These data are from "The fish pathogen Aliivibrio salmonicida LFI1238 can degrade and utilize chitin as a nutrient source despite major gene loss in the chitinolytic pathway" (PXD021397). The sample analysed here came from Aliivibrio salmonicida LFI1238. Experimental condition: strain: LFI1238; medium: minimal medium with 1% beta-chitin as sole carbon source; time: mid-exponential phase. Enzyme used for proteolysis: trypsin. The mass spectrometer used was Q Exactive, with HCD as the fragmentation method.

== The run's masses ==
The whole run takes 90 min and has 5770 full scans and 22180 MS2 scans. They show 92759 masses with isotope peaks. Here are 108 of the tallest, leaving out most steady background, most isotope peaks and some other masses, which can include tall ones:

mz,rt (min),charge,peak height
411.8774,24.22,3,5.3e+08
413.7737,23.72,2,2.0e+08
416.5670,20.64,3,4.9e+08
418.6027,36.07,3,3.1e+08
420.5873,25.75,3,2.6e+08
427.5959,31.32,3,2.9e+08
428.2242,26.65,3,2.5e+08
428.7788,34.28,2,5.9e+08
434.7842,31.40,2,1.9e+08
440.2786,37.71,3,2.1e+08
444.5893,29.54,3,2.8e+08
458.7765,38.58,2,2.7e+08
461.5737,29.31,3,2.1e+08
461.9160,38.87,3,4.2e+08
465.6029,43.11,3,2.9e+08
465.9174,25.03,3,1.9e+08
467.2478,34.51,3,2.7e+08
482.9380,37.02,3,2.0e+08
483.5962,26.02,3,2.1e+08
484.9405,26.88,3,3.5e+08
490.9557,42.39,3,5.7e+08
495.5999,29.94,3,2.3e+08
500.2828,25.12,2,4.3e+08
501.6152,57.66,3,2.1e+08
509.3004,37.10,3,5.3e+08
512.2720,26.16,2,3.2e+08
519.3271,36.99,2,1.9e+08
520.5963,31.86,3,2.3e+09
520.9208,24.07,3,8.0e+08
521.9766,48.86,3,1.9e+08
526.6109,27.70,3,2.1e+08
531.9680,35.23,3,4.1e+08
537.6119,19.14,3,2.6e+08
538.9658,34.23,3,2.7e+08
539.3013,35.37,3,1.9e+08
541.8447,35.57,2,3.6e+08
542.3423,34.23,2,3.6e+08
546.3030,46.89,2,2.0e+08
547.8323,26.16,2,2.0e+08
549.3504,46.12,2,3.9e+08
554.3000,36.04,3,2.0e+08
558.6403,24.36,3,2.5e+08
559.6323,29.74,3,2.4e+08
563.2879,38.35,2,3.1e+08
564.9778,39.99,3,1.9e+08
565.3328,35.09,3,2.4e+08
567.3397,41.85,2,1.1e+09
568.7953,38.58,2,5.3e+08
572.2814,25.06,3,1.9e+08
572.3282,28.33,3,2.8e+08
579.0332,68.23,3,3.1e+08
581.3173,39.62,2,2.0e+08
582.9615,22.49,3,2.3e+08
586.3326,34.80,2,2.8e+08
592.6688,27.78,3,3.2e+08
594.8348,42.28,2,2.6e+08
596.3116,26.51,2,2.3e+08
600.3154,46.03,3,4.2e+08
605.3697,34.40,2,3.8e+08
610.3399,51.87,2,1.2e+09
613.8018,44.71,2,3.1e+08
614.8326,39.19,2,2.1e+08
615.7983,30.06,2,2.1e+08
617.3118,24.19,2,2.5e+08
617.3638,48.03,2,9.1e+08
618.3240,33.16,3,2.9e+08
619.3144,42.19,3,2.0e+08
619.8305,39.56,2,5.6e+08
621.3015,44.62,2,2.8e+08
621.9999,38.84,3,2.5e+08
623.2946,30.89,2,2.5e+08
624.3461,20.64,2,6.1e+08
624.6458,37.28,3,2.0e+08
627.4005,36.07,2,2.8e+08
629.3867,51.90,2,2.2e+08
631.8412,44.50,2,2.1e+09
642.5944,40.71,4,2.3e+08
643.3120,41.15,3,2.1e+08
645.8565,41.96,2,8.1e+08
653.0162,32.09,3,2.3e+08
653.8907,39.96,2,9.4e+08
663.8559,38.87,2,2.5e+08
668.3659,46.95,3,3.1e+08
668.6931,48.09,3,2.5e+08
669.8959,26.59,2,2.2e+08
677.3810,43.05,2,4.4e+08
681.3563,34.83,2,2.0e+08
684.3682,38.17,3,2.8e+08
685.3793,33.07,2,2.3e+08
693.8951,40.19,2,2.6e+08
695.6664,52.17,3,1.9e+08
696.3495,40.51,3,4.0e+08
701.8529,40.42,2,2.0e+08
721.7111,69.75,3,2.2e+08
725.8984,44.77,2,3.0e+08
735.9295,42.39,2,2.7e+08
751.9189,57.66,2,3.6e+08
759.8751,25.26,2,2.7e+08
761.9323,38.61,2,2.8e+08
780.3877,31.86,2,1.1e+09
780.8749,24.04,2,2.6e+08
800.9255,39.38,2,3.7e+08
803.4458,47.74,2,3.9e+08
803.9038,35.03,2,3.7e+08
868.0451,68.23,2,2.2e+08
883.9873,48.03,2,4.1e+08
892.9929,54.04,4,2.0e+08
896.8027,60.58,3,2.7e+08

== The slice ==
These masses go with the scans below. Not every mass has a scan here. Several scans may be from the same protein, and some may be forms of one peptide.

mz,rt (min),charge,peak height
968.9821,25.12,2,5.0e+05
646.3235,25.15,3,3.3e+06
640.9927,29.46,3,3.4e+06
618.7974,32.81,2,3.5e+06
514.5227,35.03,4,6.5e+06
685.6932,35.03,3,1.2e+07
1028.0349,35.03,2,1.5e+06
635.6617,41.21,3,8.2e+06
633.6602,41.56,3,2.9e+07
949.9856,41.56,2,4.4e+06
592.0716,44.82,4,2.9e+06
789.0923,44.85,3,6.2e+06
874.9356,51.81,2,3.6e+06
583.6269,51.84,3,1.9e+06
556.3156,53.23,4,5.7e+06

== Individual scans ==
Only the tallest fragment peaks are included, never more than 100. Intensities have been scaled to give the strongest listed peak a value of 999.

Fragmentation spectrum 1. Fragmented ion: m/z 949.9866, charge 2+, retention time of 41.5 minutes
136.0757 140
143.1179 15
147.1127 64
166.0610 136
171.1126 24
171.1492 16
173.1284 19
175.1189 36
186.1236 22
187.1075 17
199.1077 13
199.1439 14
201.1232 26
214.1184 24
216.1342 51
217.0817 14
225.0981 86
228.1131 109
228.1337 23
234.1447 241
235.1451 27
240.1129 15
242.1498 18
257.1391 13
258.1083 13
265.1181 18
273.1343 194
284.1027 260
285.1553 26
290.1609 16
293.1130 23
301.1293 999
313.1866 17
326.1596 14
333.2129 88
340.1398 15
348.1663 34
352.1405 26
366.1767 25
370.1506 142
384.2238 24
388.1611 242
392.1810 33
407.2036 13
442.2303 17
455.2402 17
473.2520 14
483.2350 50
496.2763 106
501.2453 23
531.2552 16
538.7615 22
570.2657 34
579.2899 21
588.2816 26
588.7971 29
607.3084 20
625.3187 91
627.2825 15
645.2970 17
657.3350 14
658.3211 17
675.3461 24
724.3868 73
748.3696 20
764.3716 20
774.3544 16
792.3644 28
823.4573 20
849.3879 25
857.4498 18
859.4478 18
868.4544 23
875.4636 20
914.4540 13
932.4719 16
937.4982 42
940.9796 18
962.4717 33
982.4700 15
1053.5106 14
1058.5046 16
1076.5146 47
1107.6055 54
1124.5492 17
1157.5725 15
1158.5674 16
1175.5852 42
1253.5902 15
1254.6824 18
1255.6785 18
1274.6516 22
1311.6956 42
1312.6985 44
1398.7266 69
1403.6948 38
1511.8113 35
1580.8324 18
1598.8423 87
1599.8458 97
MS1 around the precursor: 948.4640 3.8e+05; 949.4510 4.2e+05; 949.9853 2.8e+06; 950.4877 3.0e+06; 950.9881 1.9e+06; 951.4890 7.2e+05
Match: YHSLSGFGLNVVEYVSK
Confidence in the match: 0.99
Peak assignments: y1+ (147.1127), y2+ (234.1447), y3+ (333.2129), y4+ (496.2763), y5+ (625.3187), y6+ (724.3868), y7+ (823.4573), y8+ (937.4982), y10+ (1107.6055), y11+ (1254.6824), y12+ (1311.6956), y13+ (1398.7266), y14+ (1511.8113), y15+ (1598.8423), y16++ (868.4544), b2+ (301.1293), b3+ (388.1611), b4+ (501.2453), b5+ (588.2816), b6+ (645.2970), b7+ (792.3644), b8+ (849.3879), b9+ (962.4717), b10+ (1076.5146), b10++ (538.7615), b11+ (1175.5852), b12+ (1274.6516), b13+ (1403.6948), y2-H2O+ (216.1342), y5-H2O+ (607.3084), y15-H2O+ (1580.8324), y16-H2O++ (859.4478), b3-H2O+ (370.1506), b4-H2O+ (483.2350), b5-H2O+ (570.2657), b6-H2O+ (627.2825), b7-H2O+ (774.3544), b10-H2O+ (1058.5046), b11-H2O+ (1157.5725), b11-NH3+ (1158.5674), b11-H2O++ (579.2899), a2+ (273.1343), a4+ (473.2520), a7+ (764.3716), precursor-H2O++ (940.9796), int(GL-CO) (143.1179), int(GL) (171.1126), int(VV-CO) (171.1492), int(SL-CO) (173.1284), int(NV-CO) (186.1236), int(VS) (187.1075), int(VV) (199.1439), int(SL) (201.1232), int(NV) (214.1184), int(HS) (225.0981), int(LN) (228.1337), int(EY-CO) (265.1181), int(GLN) (285.1553), int(EY) (293.1130), int(NVV) (313.1866), int(GLNV) (384.2238), int(VEY) (392.1810), int(NVVE) (442.2303), imm. Y (136.0757), y11+ M+1 (1255.6785), y12+ M+1 (1312.6985), y15+ M+1 (1599.8458)

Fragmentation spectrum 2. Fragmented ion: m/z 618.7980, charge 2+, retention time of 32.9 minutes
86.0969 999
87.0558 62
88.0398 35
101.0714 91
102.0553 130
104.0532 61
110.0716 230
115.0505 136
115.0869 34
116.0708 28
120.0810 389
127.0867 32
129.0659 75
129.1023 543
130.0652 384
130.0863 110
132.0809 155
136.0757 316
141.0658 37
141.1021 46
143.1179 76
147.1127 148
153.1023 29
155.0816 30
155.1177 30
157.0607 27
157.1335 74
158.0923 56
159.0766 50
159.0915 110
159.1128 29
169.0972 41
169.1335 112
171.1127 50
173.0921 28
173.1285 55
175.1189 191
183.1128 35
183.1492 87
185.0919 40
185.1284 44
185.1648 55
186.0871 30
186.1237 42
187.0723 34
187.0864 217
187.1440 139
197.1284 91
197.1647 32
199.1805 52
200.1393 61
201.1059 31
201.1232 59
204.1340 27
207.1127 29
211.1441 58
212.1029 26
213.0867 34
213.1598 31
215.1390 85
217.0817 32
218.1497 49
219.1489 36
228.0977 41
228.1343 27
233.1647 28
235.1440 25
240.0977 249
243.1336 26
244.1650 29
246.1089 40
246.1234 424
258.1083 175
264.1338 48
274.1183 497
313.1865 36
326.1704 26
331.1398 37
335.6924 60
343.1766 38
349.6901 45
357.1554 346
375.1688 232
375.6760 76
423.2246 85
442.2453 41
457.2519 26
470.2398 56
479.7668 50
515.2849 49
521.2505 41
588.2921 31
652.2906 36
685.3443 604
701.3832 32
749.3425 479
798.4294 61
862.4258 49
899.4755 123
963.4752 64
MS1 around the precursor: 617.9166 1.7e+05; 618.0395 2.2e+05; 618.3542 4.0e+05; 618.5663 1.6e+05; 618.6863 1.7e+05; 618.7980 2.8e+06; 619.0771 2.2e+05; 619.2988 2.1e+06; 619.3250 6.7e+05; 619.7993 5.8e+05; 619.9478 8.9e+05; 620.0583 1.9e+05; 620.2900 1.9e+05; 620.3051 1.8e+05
Match: SWTLPMAM(ox)QR
Confidence in the match: 0.95
Peak assignments: y1+ (175.1189), y4+ (521.2505), y5+ (652.2906), y6+ (749.3425), y7+ (862.4258), y8+ (963.4752), b2+ (274.1183), b3+ (375.1688), y1-NH3+ (158.0923), y4-CH4SO+ (457.2519), y5-CH4SO+ (588.2921), y6-CH4SO+ (685.3443), y7-CH4SO+ (798.4294), y8-CH4SO+ (899.4755), b3-H2O+ (357.1554), b4-H2O+ (470.2398), a2+ (246.1234), imm. L/I (86.0969), imm. Q (101.0714), imm. M (104.0532), imm. W (159.0915)

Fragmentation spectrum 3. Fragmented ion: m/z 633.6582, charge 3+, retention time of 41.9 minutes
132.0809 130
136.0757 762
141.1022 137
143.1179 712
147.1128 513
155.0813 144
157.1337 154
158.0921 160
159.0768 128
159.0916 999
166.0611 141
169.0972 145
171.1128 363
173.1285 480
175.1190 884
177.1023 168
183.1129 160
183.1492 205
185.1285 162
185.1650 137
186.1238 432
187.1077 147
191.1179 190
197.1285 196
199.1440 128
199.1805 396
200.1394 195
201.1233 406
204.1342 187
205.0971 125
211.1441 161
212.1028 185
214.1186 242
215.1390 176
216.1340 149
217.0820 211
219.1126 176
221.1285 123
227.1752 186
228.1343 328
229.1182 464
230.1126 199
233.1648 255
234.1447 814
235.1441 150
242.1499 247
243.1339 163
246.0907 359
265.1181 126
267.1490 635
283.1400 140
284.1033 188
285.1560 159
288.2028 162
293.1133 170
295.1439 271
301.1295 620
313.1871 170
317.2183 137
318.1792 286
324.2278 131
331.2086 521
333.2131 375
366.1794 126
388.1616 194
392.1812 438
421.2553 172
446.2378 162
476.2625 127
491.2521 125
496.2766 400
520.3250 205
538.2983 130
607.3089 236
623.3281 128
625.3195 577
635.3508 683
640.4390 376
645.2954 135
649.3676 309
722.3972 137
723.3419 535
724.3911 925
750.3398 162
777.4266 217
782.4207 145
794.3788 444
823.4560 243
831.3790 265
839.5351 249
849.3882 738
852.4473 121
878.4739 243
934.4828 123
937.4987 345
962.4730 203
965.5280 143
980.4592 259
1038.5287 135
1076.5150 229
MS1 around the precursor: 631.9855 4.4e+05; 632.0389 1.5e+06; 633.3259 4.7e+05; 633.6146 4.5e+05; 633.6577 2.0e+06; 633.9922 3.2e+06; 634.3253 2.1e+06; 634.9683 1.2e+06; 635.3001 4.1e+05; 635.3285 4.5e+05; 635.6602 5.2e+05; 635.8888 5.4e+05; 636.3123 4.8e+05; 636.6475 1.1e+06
Same neutral mass as scan 1, in a different charge state and at about the same time. Shared peaks include scan 1's y1+, y2+, y3+, y4+, y5+, y6+, y7+ and y8+.
Match: YHSLSGFGLNVVEYVSK
Confidence in the match: 0.99
Peak assignments: y1+ (147.1128), y2+ (234.1447), y3+ (333.2131), y4+ (496.2766), y5+ (625.3195), y6+ (724.3911), y7+ (823.4560), y8+ (937.4987), b2+ (301.1295), b3+ (388.1616), b6+ (645.2954), b8+ (849.3882), b9+ (962.4730), b10+ (1076.5150), y2-H2O+ (216.1340), y5-H2O+ (607.3089), b8-H2O+ (831.3790), a9+ (934.4828), int(GLN) (285.1560), int(NVV) (313.1871), int(FGL) (318.1792), int(VEY) (392.1812), int(VVEY) (491.2521), imm. Y (136.0757)

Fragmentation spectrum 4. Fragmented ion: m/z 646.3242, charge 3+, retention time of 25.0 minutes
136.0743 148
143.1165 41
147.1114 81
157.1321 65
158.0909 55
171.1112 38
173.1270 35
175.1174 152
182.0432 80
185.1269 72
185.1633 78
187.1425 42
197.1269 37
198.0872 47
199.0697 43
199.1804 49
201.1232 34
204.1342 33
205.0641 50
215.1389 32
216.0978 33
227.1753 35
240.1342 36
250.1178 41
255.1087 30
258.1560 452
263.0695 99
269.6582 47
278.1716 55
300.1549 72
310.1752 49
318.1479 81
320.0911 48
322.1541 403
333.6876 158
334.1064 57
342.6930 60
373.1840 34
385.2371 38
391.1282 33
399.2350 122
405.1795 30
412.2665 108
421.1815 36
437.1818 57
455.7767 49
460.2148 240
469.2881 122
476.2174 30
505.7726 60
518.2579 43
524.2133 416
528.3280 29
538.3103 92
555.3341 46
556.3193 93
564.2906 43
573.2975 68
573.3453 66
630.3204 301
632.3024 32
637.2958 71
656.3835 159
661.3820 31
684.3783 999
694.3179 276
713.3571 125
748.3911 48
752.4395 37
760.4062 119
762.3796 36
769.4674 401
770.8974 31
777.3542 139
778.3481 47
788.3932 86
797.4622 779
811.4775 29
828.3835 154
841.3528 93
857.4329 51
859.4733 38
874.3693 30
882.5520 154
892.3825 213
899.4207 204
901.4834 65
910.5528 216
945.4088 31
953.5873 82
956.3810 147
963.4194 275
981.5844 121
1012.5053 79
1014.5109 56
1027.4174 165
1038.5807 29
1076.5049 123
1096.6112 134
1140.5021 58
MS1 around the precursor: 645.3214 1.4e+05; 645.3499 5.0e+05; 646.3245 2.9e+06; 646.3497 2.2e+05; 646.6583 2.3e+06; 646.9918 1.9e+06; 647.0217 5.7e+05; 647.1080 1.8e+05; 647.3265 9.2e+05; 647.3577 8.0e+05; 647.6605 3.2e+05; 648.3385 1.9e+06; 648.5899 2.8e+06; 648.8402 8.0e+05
Match: RVGVGSQILADM(ox)GISDM(ox)R
Confidence in the match: 0.99
Peak assignments: y1+ (175.1174), y2+ (322.1541), y3+ (437.1818), y4+ (524.2133), y5+ (637.2958), y6+ (694.3179), y7+ (841.3528), y7++ (421.1815), y8+ (956.3810), y9+ (1027.4174), y10+ (1140.5021), b4+ (412.2665), b5+ (469.2881), b6+ (556.3193), b7+ (684.3783), b7++ (342.6930), b8+ (797.4622), b8++ (399.2350), b9+ (910.5528), b9++ (455.7767), b10+ (981.5844), b11+ (1096.6112), y1-NH3+ (158.0909), y2-CH4SO+ (258.1560), y3-CH4SO+ (373.1840), y4-CH4SO+ (460.2148), y5-CH4SO+ (573.2975), y6-CH4SO+ (630.3204), y7-CH4SO+ (777.3542), y8-CH4SO+ (892.3825), y9-CH4SO+ (963.4194), y10-CH4SO+ (1076.5049), b6-H2O+ (538.3103), b6-H2O++ (269.6582), b7-H2O++ (333.6876), a6+ (528.3280), a7+ (656.3835), a8+ (769.4674), a9+ (882.5520), a10+ (953.5873), int(GI-CO) (143.1165), int(LA-CO) (157.1321), int(GI) (171.1112), int(IS-CO) (173.1270), int(LA) (185.1269), int(SQ-H2O) (198.0872), int(IL-CO) (199.1804), int(IS) (201.1232), int(M(ox)G) (205.0641), int(SQ) (216.0978), int(IL) (227.1753), int(DM(ox)) (263.0695), int(LAD) (300.1549), int(M(ox)GI) (318.1479), int(DM(ox)G) (320.0911), int(ADM(ox)) (334.1064), int(ADM(ox)G) (391.1282), int(M(ox)GIS) (405.1795)

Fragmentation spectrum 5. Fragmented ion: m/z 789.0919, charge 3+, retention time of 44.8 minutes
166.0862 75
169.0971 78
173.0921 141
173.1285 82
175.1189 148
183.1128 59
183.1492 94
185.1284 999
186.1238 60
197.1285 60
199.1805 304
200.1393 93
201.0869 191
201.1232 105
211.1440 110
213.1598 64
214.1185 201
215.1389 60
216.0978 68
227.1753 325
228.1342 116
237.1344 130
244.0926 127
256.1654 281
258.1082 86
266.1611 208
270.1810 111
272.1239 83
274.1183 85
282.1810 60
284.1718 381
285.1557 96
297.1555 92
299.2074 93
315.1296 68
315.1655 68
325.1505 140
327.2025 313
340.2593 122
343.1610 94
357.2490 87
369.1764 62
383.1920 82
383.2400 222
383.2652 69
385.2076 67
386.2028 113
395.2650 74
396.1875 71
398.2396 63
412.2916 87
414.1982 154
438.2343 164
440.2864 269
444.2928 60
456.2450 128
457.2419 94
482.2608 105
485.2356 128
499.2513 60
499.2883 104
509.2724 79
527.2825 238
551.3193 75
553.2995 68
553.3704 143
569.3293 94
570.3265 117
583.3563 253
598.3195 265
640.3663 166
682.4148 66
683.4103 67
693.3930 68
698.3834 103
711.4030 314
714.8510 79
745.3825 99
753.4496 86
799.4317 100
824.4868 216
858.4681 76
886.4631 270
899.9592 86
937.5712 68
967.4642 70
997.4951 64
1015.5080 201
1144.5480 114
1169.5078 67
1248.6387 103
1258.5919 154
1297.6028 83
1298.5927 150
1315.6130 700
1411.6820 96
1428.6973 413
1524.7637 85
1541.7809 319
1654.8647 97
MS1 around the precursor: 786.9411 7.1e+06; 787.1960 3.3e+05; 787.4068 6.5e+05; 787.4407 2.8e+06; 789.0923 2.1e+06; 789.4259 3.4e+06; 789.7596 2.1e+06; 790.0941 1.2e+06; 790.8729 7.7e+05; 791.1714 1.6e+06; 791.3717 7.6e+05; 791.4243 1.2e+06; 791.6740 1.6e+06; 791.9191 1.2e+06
Match: IAAEGGVLIILGNEESTDSIVHK
Confidence in the match: 0.99
Peak assignments: y2+ (284.1718), y3+ (383.2400), y5+ (583.3563), y6+ (698.3834), y7+ (799.4317), y8+ (886.4631), y9+ (1015.5080), y10+ (1144.5480), y11+ (1258.5919), y12+ (1315.6130), y13+ (1428.6973), y13++ (714.8510), y14+ (1541.7809), y15+ (1654.8647), b2+ (185.1284), b3+ (256.1654), b4+ (385.2076), b6+ (499.2513), b7+ (598.3195), b8+ (711.4030), b9+ (824.4868), b10+ (937.5712), y2-H2O+ (266.1611), y9-H2O+ (997.4951), y12-H2O+ (1297.6028), y12-NH3+ (1298.5927), y13-NH3+ (1411.6820), y14-NH3+ (1524.7637), b8-H2O+ (693.3930), a7+ (570.3265), a8+ (683.4103), int(AE-CO) (173.0921), int(SI-CO) (173.1285), int(SI-H2O) (183.1128), int(LI-CO) (199.1805), int(AE) (201.0869), int(SI) (201.1232), int(VL) (213.1598), int(GGV) (214.1185), int(NE-CO) (216.0978), int(LI) (227.1753), int(VH) (237.1344), int(NE) (244.0926), int(AEG) (258.1082), int(GVL) (270.1810), int(AAE) (272.1239), int(LGN) (285.1557), int(AEGG) (315.1296), int(GGVL) (327.2025), int(LII) (340.2593), int(EGGV) (343.1610), int(GVLI) (383.2652), int(ILGN) (398.2396), int(LGNE) (414.1982)

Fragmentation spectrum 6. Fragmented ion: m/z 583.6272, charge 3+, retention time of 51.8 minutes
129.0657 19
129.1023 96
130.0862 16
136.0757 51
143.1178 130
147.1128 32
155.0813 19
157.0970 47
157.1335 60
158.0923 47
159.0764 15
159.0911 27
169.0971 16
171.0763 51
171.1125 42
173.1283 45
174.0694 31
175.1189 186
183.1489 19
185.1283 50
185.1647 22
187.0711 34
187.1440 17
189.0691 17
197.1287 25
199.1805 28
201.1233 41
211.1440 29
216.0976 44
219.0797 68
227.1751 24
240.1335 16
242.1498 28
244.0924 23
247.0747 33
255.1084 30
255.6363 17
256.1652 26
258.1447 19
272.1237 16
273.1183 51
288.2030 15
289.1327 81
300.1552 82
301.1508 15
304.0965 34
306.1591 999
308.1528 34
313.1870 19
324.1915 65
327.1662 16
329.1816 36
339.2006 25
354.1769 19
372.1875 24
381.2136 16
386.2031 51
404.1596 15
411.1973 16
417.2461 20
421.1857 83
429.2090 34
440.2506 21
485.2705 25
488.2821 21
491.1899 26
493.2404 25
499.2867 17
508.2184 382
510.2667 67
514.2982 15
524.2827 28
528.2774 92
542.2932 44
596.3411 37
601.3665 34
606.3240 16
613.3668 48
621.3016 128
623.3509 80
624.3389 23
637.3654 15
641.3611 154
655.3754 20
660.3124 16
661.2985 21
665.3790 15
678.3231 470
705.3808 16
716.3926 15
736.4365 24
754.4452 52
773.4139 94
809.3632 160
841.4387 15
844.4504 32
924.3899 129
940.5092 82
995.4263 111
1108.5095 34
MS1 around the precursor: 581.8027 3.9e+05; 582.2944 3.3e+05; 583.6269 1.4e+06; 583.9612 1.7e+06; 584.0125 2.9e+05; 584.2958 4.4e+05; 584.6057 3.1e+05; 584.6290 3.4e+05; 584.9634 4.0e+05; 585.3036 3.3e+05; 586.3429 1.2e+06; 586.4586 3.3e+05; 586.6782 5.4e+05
Match: VGVGSQILADMGISDMR
Confidence in the match: 0.99
Peak assignments: y1+ (175.1189), y2+ (306.1591), y3+ (421.1857), y4+ (508.2184), y5+ (621.3016), y6+ (678.3231), y7+ (809.3632), y8+ (924.3899), y9+ (995.4263), y10+ (1108.5095), b2+ (157.0970), b3+ (256.1652), b4+ (313.1870), b6+ (528.2774), b7+ (641.3611), b8+ (754.4452), b10+ (940.5092), y1-NH3+ (158.0923), y2-NH3+ (289.1327), y3-NH3+ (404.1596), y4-NH3+ (491.1899), y6-H2O+ (660.3124), y6-NH3+ (661.2985), b6-H2O+ (510.2667), b7-H2O+ (623.3509), b7-NH3+ (624.3389), b8-H2O+ (736.4365), a2+ (129.1023), a7+ (613.3668), int(GI-CO) (143.1178), int(LA-CO) (157.1335), int(AD-CO) (159.0764), int(GI) (171.1125), int(IS-CO) (173.1283), int(LA) (185.1283), int(AD) (187.0711), int(MG) (189.0691), int(IL-CO) (199.1805), int(IS) (201.1233), int(SQ) (216.0976), int(DM-CO) (219.0797), int(IL) (227.1751), int(GIS-H2O) (240.1335), int(QI) (242.1498), int(DM) (247.0747), int(GSQ-H2O) (255.1084), int(GIS) (258.1447), int(GSQ) (273.1183), int(LAD) (300.1552), int(GVGS) (301.1508), int(DMG) (304.0965), int(SQI) (329.1816), int(VGSQ) (372.1875), int(GSQI) (386.2031)

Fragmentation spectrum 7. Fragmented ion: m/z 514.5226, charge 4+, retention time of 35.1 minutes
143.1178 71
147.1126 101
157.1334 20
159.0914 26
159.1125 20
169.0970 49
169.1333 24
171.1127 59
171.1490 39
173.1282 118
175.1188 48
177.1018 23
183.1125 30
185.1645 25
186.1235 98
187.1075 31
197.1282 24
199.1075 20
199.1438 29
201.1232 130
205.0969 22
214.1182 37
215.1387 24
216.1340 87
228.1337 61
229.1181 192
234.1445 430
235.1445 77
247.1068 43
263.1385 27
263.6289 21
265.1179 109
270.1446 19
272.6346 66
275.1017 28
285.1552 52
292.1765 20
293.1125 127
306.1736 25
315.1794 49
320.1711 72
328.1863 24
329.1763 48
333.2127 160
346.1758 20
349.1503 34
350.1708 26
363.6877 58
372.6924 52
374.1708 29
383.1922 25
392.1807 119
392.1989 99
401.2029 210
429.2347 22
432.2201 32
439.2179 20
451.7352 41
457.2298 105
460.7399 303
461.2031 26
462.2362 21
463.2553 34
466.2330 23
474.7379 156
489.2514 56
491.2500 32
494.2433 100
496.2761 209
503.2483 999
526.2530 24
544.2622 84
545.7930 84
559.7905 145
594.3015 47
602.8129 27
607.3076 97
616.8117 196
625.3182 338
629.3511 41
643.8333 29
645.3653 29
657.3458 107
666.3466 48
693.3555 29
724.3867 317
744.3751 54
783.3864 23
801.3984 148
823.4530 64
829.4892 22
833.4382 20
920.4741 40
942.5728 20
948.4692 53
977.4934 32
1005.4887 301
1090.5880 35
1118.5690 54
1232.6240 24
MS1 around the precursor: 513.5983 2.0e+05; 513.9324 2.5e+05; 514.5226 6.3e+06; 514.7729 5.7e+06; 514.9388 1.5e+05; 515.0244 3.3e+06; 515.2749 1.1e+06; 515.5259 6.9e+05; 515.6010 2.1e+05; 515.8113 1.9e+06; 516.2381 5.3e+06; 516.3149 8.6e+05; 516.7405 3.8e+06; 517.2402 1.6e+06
Compared with scan 1, this peptide measures about 156.10 Da heavier. Recurring here: that scan's y1+, y2+, y3+, y4+, y5+, y6+ and y7+. Moved by the same mass: scan 1's b2+ to 457.2298 (b3+ here), b3+ to 544.2622 (b4+ here), b4+ to 657.3458 (b5+ here), b5+ to 744.3751 (b6+ here), b6+ to 801.3984 (b7+ here).
Match: RYHSLSGFGLNVVEYVSK
Confidence in the match: 0.99
Peak assignments: y1+ (147.1126), y2+ (234.1445), y3+ (333.2127), y4+ (496.2761), y5+ (625.3182), y6+ (724.3867), y7+ (823.4530), b2+ (320.1711), b3+ (457.2298), b3++ (229.1181), b4+ (544.2622), b4++ (272.6346), b5+ (657.3458), b5++ (329.1763), b6+ (744.3751), b6++ (372.6924), b7+ (801.3984), b7++ (401.2029), b8+ (948.4692), b8++ (474.7379), b9+ (1005.4887), b9++ (503.2483), b10+ (1118.5690), b10++ (559.7905), b11+ (1232.6240), b11++ (616.8117), b12++ (666.3466), y2-H2O+ (216.1340), y5-H2O+ (607.3076), y8-NH3+ (920.4741), y8-NH3++ (460.7399), y10-NH3++ (545.7930), b3-H2O+ (439.2179), b4-H2O+ (526.2530), b4-H2O++ (263.6289), b6-H2O++ (363.6877), b7-H2O+ (783.3864), b7-H2O++ (392.1989), b9-H2O++ (494.2433), a2+ (292.1765), a3+ (429.2347), a5+ (629.3511), a9+ (977.4934), int(GL-CO) (143.1178), int(VS-CO) (159.1125), int(VS-H2O) (169.0970), int(GL) (171.1127), int(VV-CO) (171.1490), int(SL-CO) (173.1282), int(GF-CO) (177.1018), int(SL-H2O) (183.1125), int(NV-CO) (186.1235), int(VS) (187.1075), int(VV) (199.1438), int(SL) (201.1232), int(GF) (205.0969), int(NV) (214.1182), int(LN) (228.1337), int(YV-CO) (235.1445), int(YV) (263.1385), int(EY-CO) (265.1179), int(EY-H2O) (275.1017), int(GLN) (285.1552), int(EY) (293.1125), int(VVE) (328.1863), int(SGFG) (349.1503), int(YVS) (350.1708), int(VEY-H2O) (374.1708), int(VEY) (392.1807), int(FGLN) (432.2201), int(VVEY) (491.2500)

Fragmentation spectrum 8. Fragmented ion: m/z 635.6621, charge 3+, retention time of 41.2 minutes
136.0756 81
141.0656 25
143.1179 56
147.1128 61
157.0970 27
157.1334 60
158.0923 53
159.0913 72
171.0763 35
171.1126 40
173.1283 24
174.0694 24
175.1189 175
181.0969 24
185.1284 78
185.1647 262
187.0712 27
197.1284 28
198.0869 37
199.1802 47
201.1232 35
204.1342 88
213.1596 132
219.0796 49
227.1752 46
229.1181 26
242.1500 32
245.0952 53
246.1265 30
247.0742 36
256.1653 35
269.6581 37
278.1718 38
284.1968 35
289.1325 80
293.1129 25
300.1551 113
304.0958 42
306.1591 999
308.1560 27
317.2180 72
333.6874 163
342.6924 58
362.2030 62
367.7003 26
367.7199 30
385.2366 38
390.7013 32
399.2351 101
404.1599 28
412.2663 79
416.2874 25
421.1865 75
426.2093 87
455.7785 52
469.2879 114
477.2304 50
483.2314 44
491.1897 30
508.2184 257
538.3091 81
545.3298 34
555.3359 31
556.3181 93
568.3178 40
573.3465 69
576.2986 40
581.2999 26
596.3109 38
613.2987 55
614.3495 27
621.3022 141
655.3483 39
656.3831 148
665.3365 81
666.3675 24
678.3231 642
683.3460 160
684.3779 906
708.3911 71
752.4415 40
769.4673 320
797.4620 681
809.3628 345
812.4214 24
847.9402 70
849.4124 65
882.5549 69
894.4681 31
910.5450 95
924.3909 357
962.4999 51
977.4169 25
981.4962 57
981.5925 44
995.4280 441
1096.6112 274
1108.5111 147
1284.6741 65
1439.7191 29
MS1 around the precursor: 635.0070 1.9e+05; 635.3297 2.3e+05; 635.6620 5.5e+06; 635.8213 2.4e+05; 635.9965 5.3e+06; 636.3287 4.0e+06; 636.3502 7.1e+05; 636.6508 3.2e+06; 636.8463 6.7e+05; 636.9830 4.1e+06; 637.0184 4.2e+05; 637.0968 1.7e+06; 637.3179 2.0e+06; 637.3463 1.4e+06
Relative to scan 4, the neutral mass is about 31.99 Da lighter. Shared peaks include scan 4's b7++, b8+, b8++, b9+, b9++, b10+, b11+ and y1+. Moved by the same mass: scan 4's y7+ to 809.3628, y8+ to 924.3909, y9+ to 995.4280, y10+ to 1108.5111.
Match: RVGVGSQILADMGISDMR
Confidence in the match: 0.99
Peak assignments: y1+ (175.1189), y2+ (306.1591), y3+ (421.1865), y4+ (508.2184), y5+ (621.3022), y6+ (678.3231), y7+ (809.3628), y8+ (924.3909), y9+ (995.4280), y10+ (1108.5111), b4+ (412.2663), b5+ (469.2879), b6+ (556.3181), b7+ (684.3779), b7++ (342.6924), b8+ (797.4620), b8++ (399.2351), b9+ (910.5450), b9++ (455.7785), b10+ (981.5925), b11+ (1096.6112), b13+ (1284.6741), y1-NH3+ (158.0923), y2-NH3+ (289.1325), y3-NH3+ (404.1599), y4-NH3+ (491.1897), y9-H2O+ (977.4169), b6-H2O+ (538.3091), b6-H2O++ (269.6581), b7-H2O+ (666.3675), b7-H2O++ (333.6874), a7+ (656.3831), a8+ (769.4673), a9+ (882.5549), int(GI-CO) (143.1179), int(VG) (157.0970), int(LA-CO) (157.1334), int(GI) (171.1126), int(IS-CO) (173.1283), int(LA) (185.1284), int(AD) (187.0712), int(IL-CO) (199.1802), int(IS) (201.1232), int(DM-CO) (219.0796), int(IL) (227.1752), int(QI) (242.1500), int(DM) (247.0742), int(VGV) (256.1653), int(LAD) (300.1551), int(DMG) (304.0958)
Probably co-isolated: IVAAISDKFIC(cam)IVDNTK [z=3] - y1+ (147.1128), b2+ (213.1596), b3+ (284.1968), y3+ (362.2030), y4+ (477.2304), y5+ (576.2986), y7+ (849.4124), y8+ (962.4999), y12+ (1439.7191)

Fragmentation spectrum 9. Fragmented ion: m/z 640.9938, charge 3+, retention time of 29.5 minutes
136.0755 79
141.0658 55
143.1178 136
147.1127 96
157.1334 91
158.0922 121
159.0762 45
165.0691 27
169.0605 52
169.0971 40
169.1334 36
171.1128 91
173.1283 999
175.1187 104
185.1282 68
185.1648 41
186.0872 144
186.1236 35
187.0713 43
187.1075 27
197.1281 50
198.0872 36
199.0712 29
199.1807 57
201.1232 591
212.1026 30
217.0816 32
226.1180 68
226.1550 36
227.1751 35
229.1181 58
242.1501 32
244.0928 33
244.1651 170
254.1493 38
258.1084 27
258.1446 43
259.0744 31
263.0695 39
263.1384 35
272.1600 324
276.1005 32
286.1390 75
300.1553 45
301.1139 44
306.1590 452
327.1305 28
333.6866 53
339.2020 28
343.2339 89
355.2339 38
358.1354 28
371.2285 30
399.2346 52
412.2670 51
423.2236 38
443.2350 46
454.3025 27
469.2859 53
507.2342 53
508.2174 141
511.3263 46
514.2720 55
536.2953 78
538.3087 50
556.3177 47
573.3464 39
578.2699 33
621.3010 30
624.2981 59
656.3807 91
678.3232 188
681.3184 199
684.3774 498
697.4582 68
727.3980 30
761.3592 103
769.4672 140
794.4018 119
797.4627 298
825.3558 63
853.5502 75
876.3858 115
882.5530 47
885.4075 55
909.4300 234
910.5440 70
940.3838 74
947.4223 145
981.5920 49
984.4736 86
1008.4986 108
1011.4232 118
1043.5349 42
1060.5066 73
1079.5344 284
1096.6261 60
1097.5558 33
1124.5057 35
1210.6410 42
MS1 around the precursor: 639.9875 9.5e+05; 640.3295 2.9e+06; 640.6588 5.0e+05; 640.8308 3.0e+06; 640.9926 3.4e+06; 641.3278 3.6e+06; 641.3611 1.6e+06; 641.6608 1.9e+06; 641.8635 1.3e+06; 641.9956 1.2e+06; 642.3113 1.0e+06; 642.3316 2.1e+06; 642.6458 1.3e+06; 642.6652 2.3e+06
Compared with scan 4, this peptide measures about 15.99 Da lighter. Recurring here: scan 4's b4+, b5+, b6+, b7+, b8+, b8++, b9+ and y1+. Moved by the same mass: that scan's y2+ to 306.1590, y4+ to 508.2174, y5+ to 621.3010, y6+ to 678.3232, y7+ to 825.3558.
Match: RVGVGSQILADM(ox)GISDMR
Confidence in the match: 0.99
Peak assignments: y1+ (175.1187), y2+ (306.1590), y4+ (508.2174), y5+ (621.3010), y6+ (678.3232), y7+ (825.3558), y8+ (940.3838), y9+ (1011.4232), y10+ (1124.5057), b4+ (412.2670), b5+ (469.2859), b6+ (556.3177), b7+ (684.3774), b8+ (797.4627), b8++ (399.2346), b9+ (910.5440), y1-NH3+ (158.0922), y7-CH4SO+ (761.3592), y8-CH4SO+ (876.3858), y9-CH4SO+ (947.4223), y10-CH4SO+ (1060.5066), b6-H2O+ (538.3087), b7-H2O++ (333.6866), a7+ (656.3807), a8+ (769.4672), a9+ (882.5530), int(GIS) (258.1446), int(LAD) (300.1553), int(QIL) (355.2339)

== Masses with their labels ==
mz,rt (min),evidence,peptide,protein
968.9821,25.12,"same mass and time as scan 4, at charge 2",RVGVGSQILADM(ox)GISDM(ox)R,ribBA
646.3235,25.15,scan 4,RVGVGSQILADM(ox)GISDM(ox)R,ribBA
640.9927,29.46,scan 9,RVGVGSQILADM(ox)GISDMR,ribBA
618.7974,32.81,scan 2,SWTLPMAM(ox)QR,ribBA
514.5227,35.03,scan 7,RYHSLSGFGLNVVEYVSK,ribBA
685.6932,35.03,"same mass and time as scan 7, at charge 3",RYHSLSGFGLNVVEYVSK,ribBA
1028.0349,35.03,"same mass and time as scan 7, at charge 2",RYHSLSGFGLNVVEYVSK,ribBA
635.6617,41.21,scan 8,RVGVGSQILADMGISDMR,ribBA
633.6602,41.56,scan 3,YHSLSGFGLNVVEYVSK,ribBA
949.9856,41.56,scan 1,YHSLSGFGLNVVEYVSK,ribBA
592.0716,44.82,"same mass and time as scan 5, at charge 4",IAAEGGVLIILGNEESTDSIVHK,ribBA
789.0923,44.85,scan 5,IAAEGGVLIILGNEESTDSIVHK,ribBA
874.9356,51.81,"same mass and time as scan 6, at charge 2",VGVGSQILADMGISDMR,ribBA
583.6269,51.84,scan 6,VGVGSQILADMGISDMR,ribBA
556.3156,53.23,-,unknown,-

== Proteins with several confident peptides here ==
- Scans 1, 2, 3, 4, 5, 6, 7, 8 and 9: 6 peptides of 3,4-dihydroxy-2-butanone 4-phosphate synthase (ribBA, B6EI98). These scans cover residues 271-303, 327-344 and 352-369 of its 369 residues.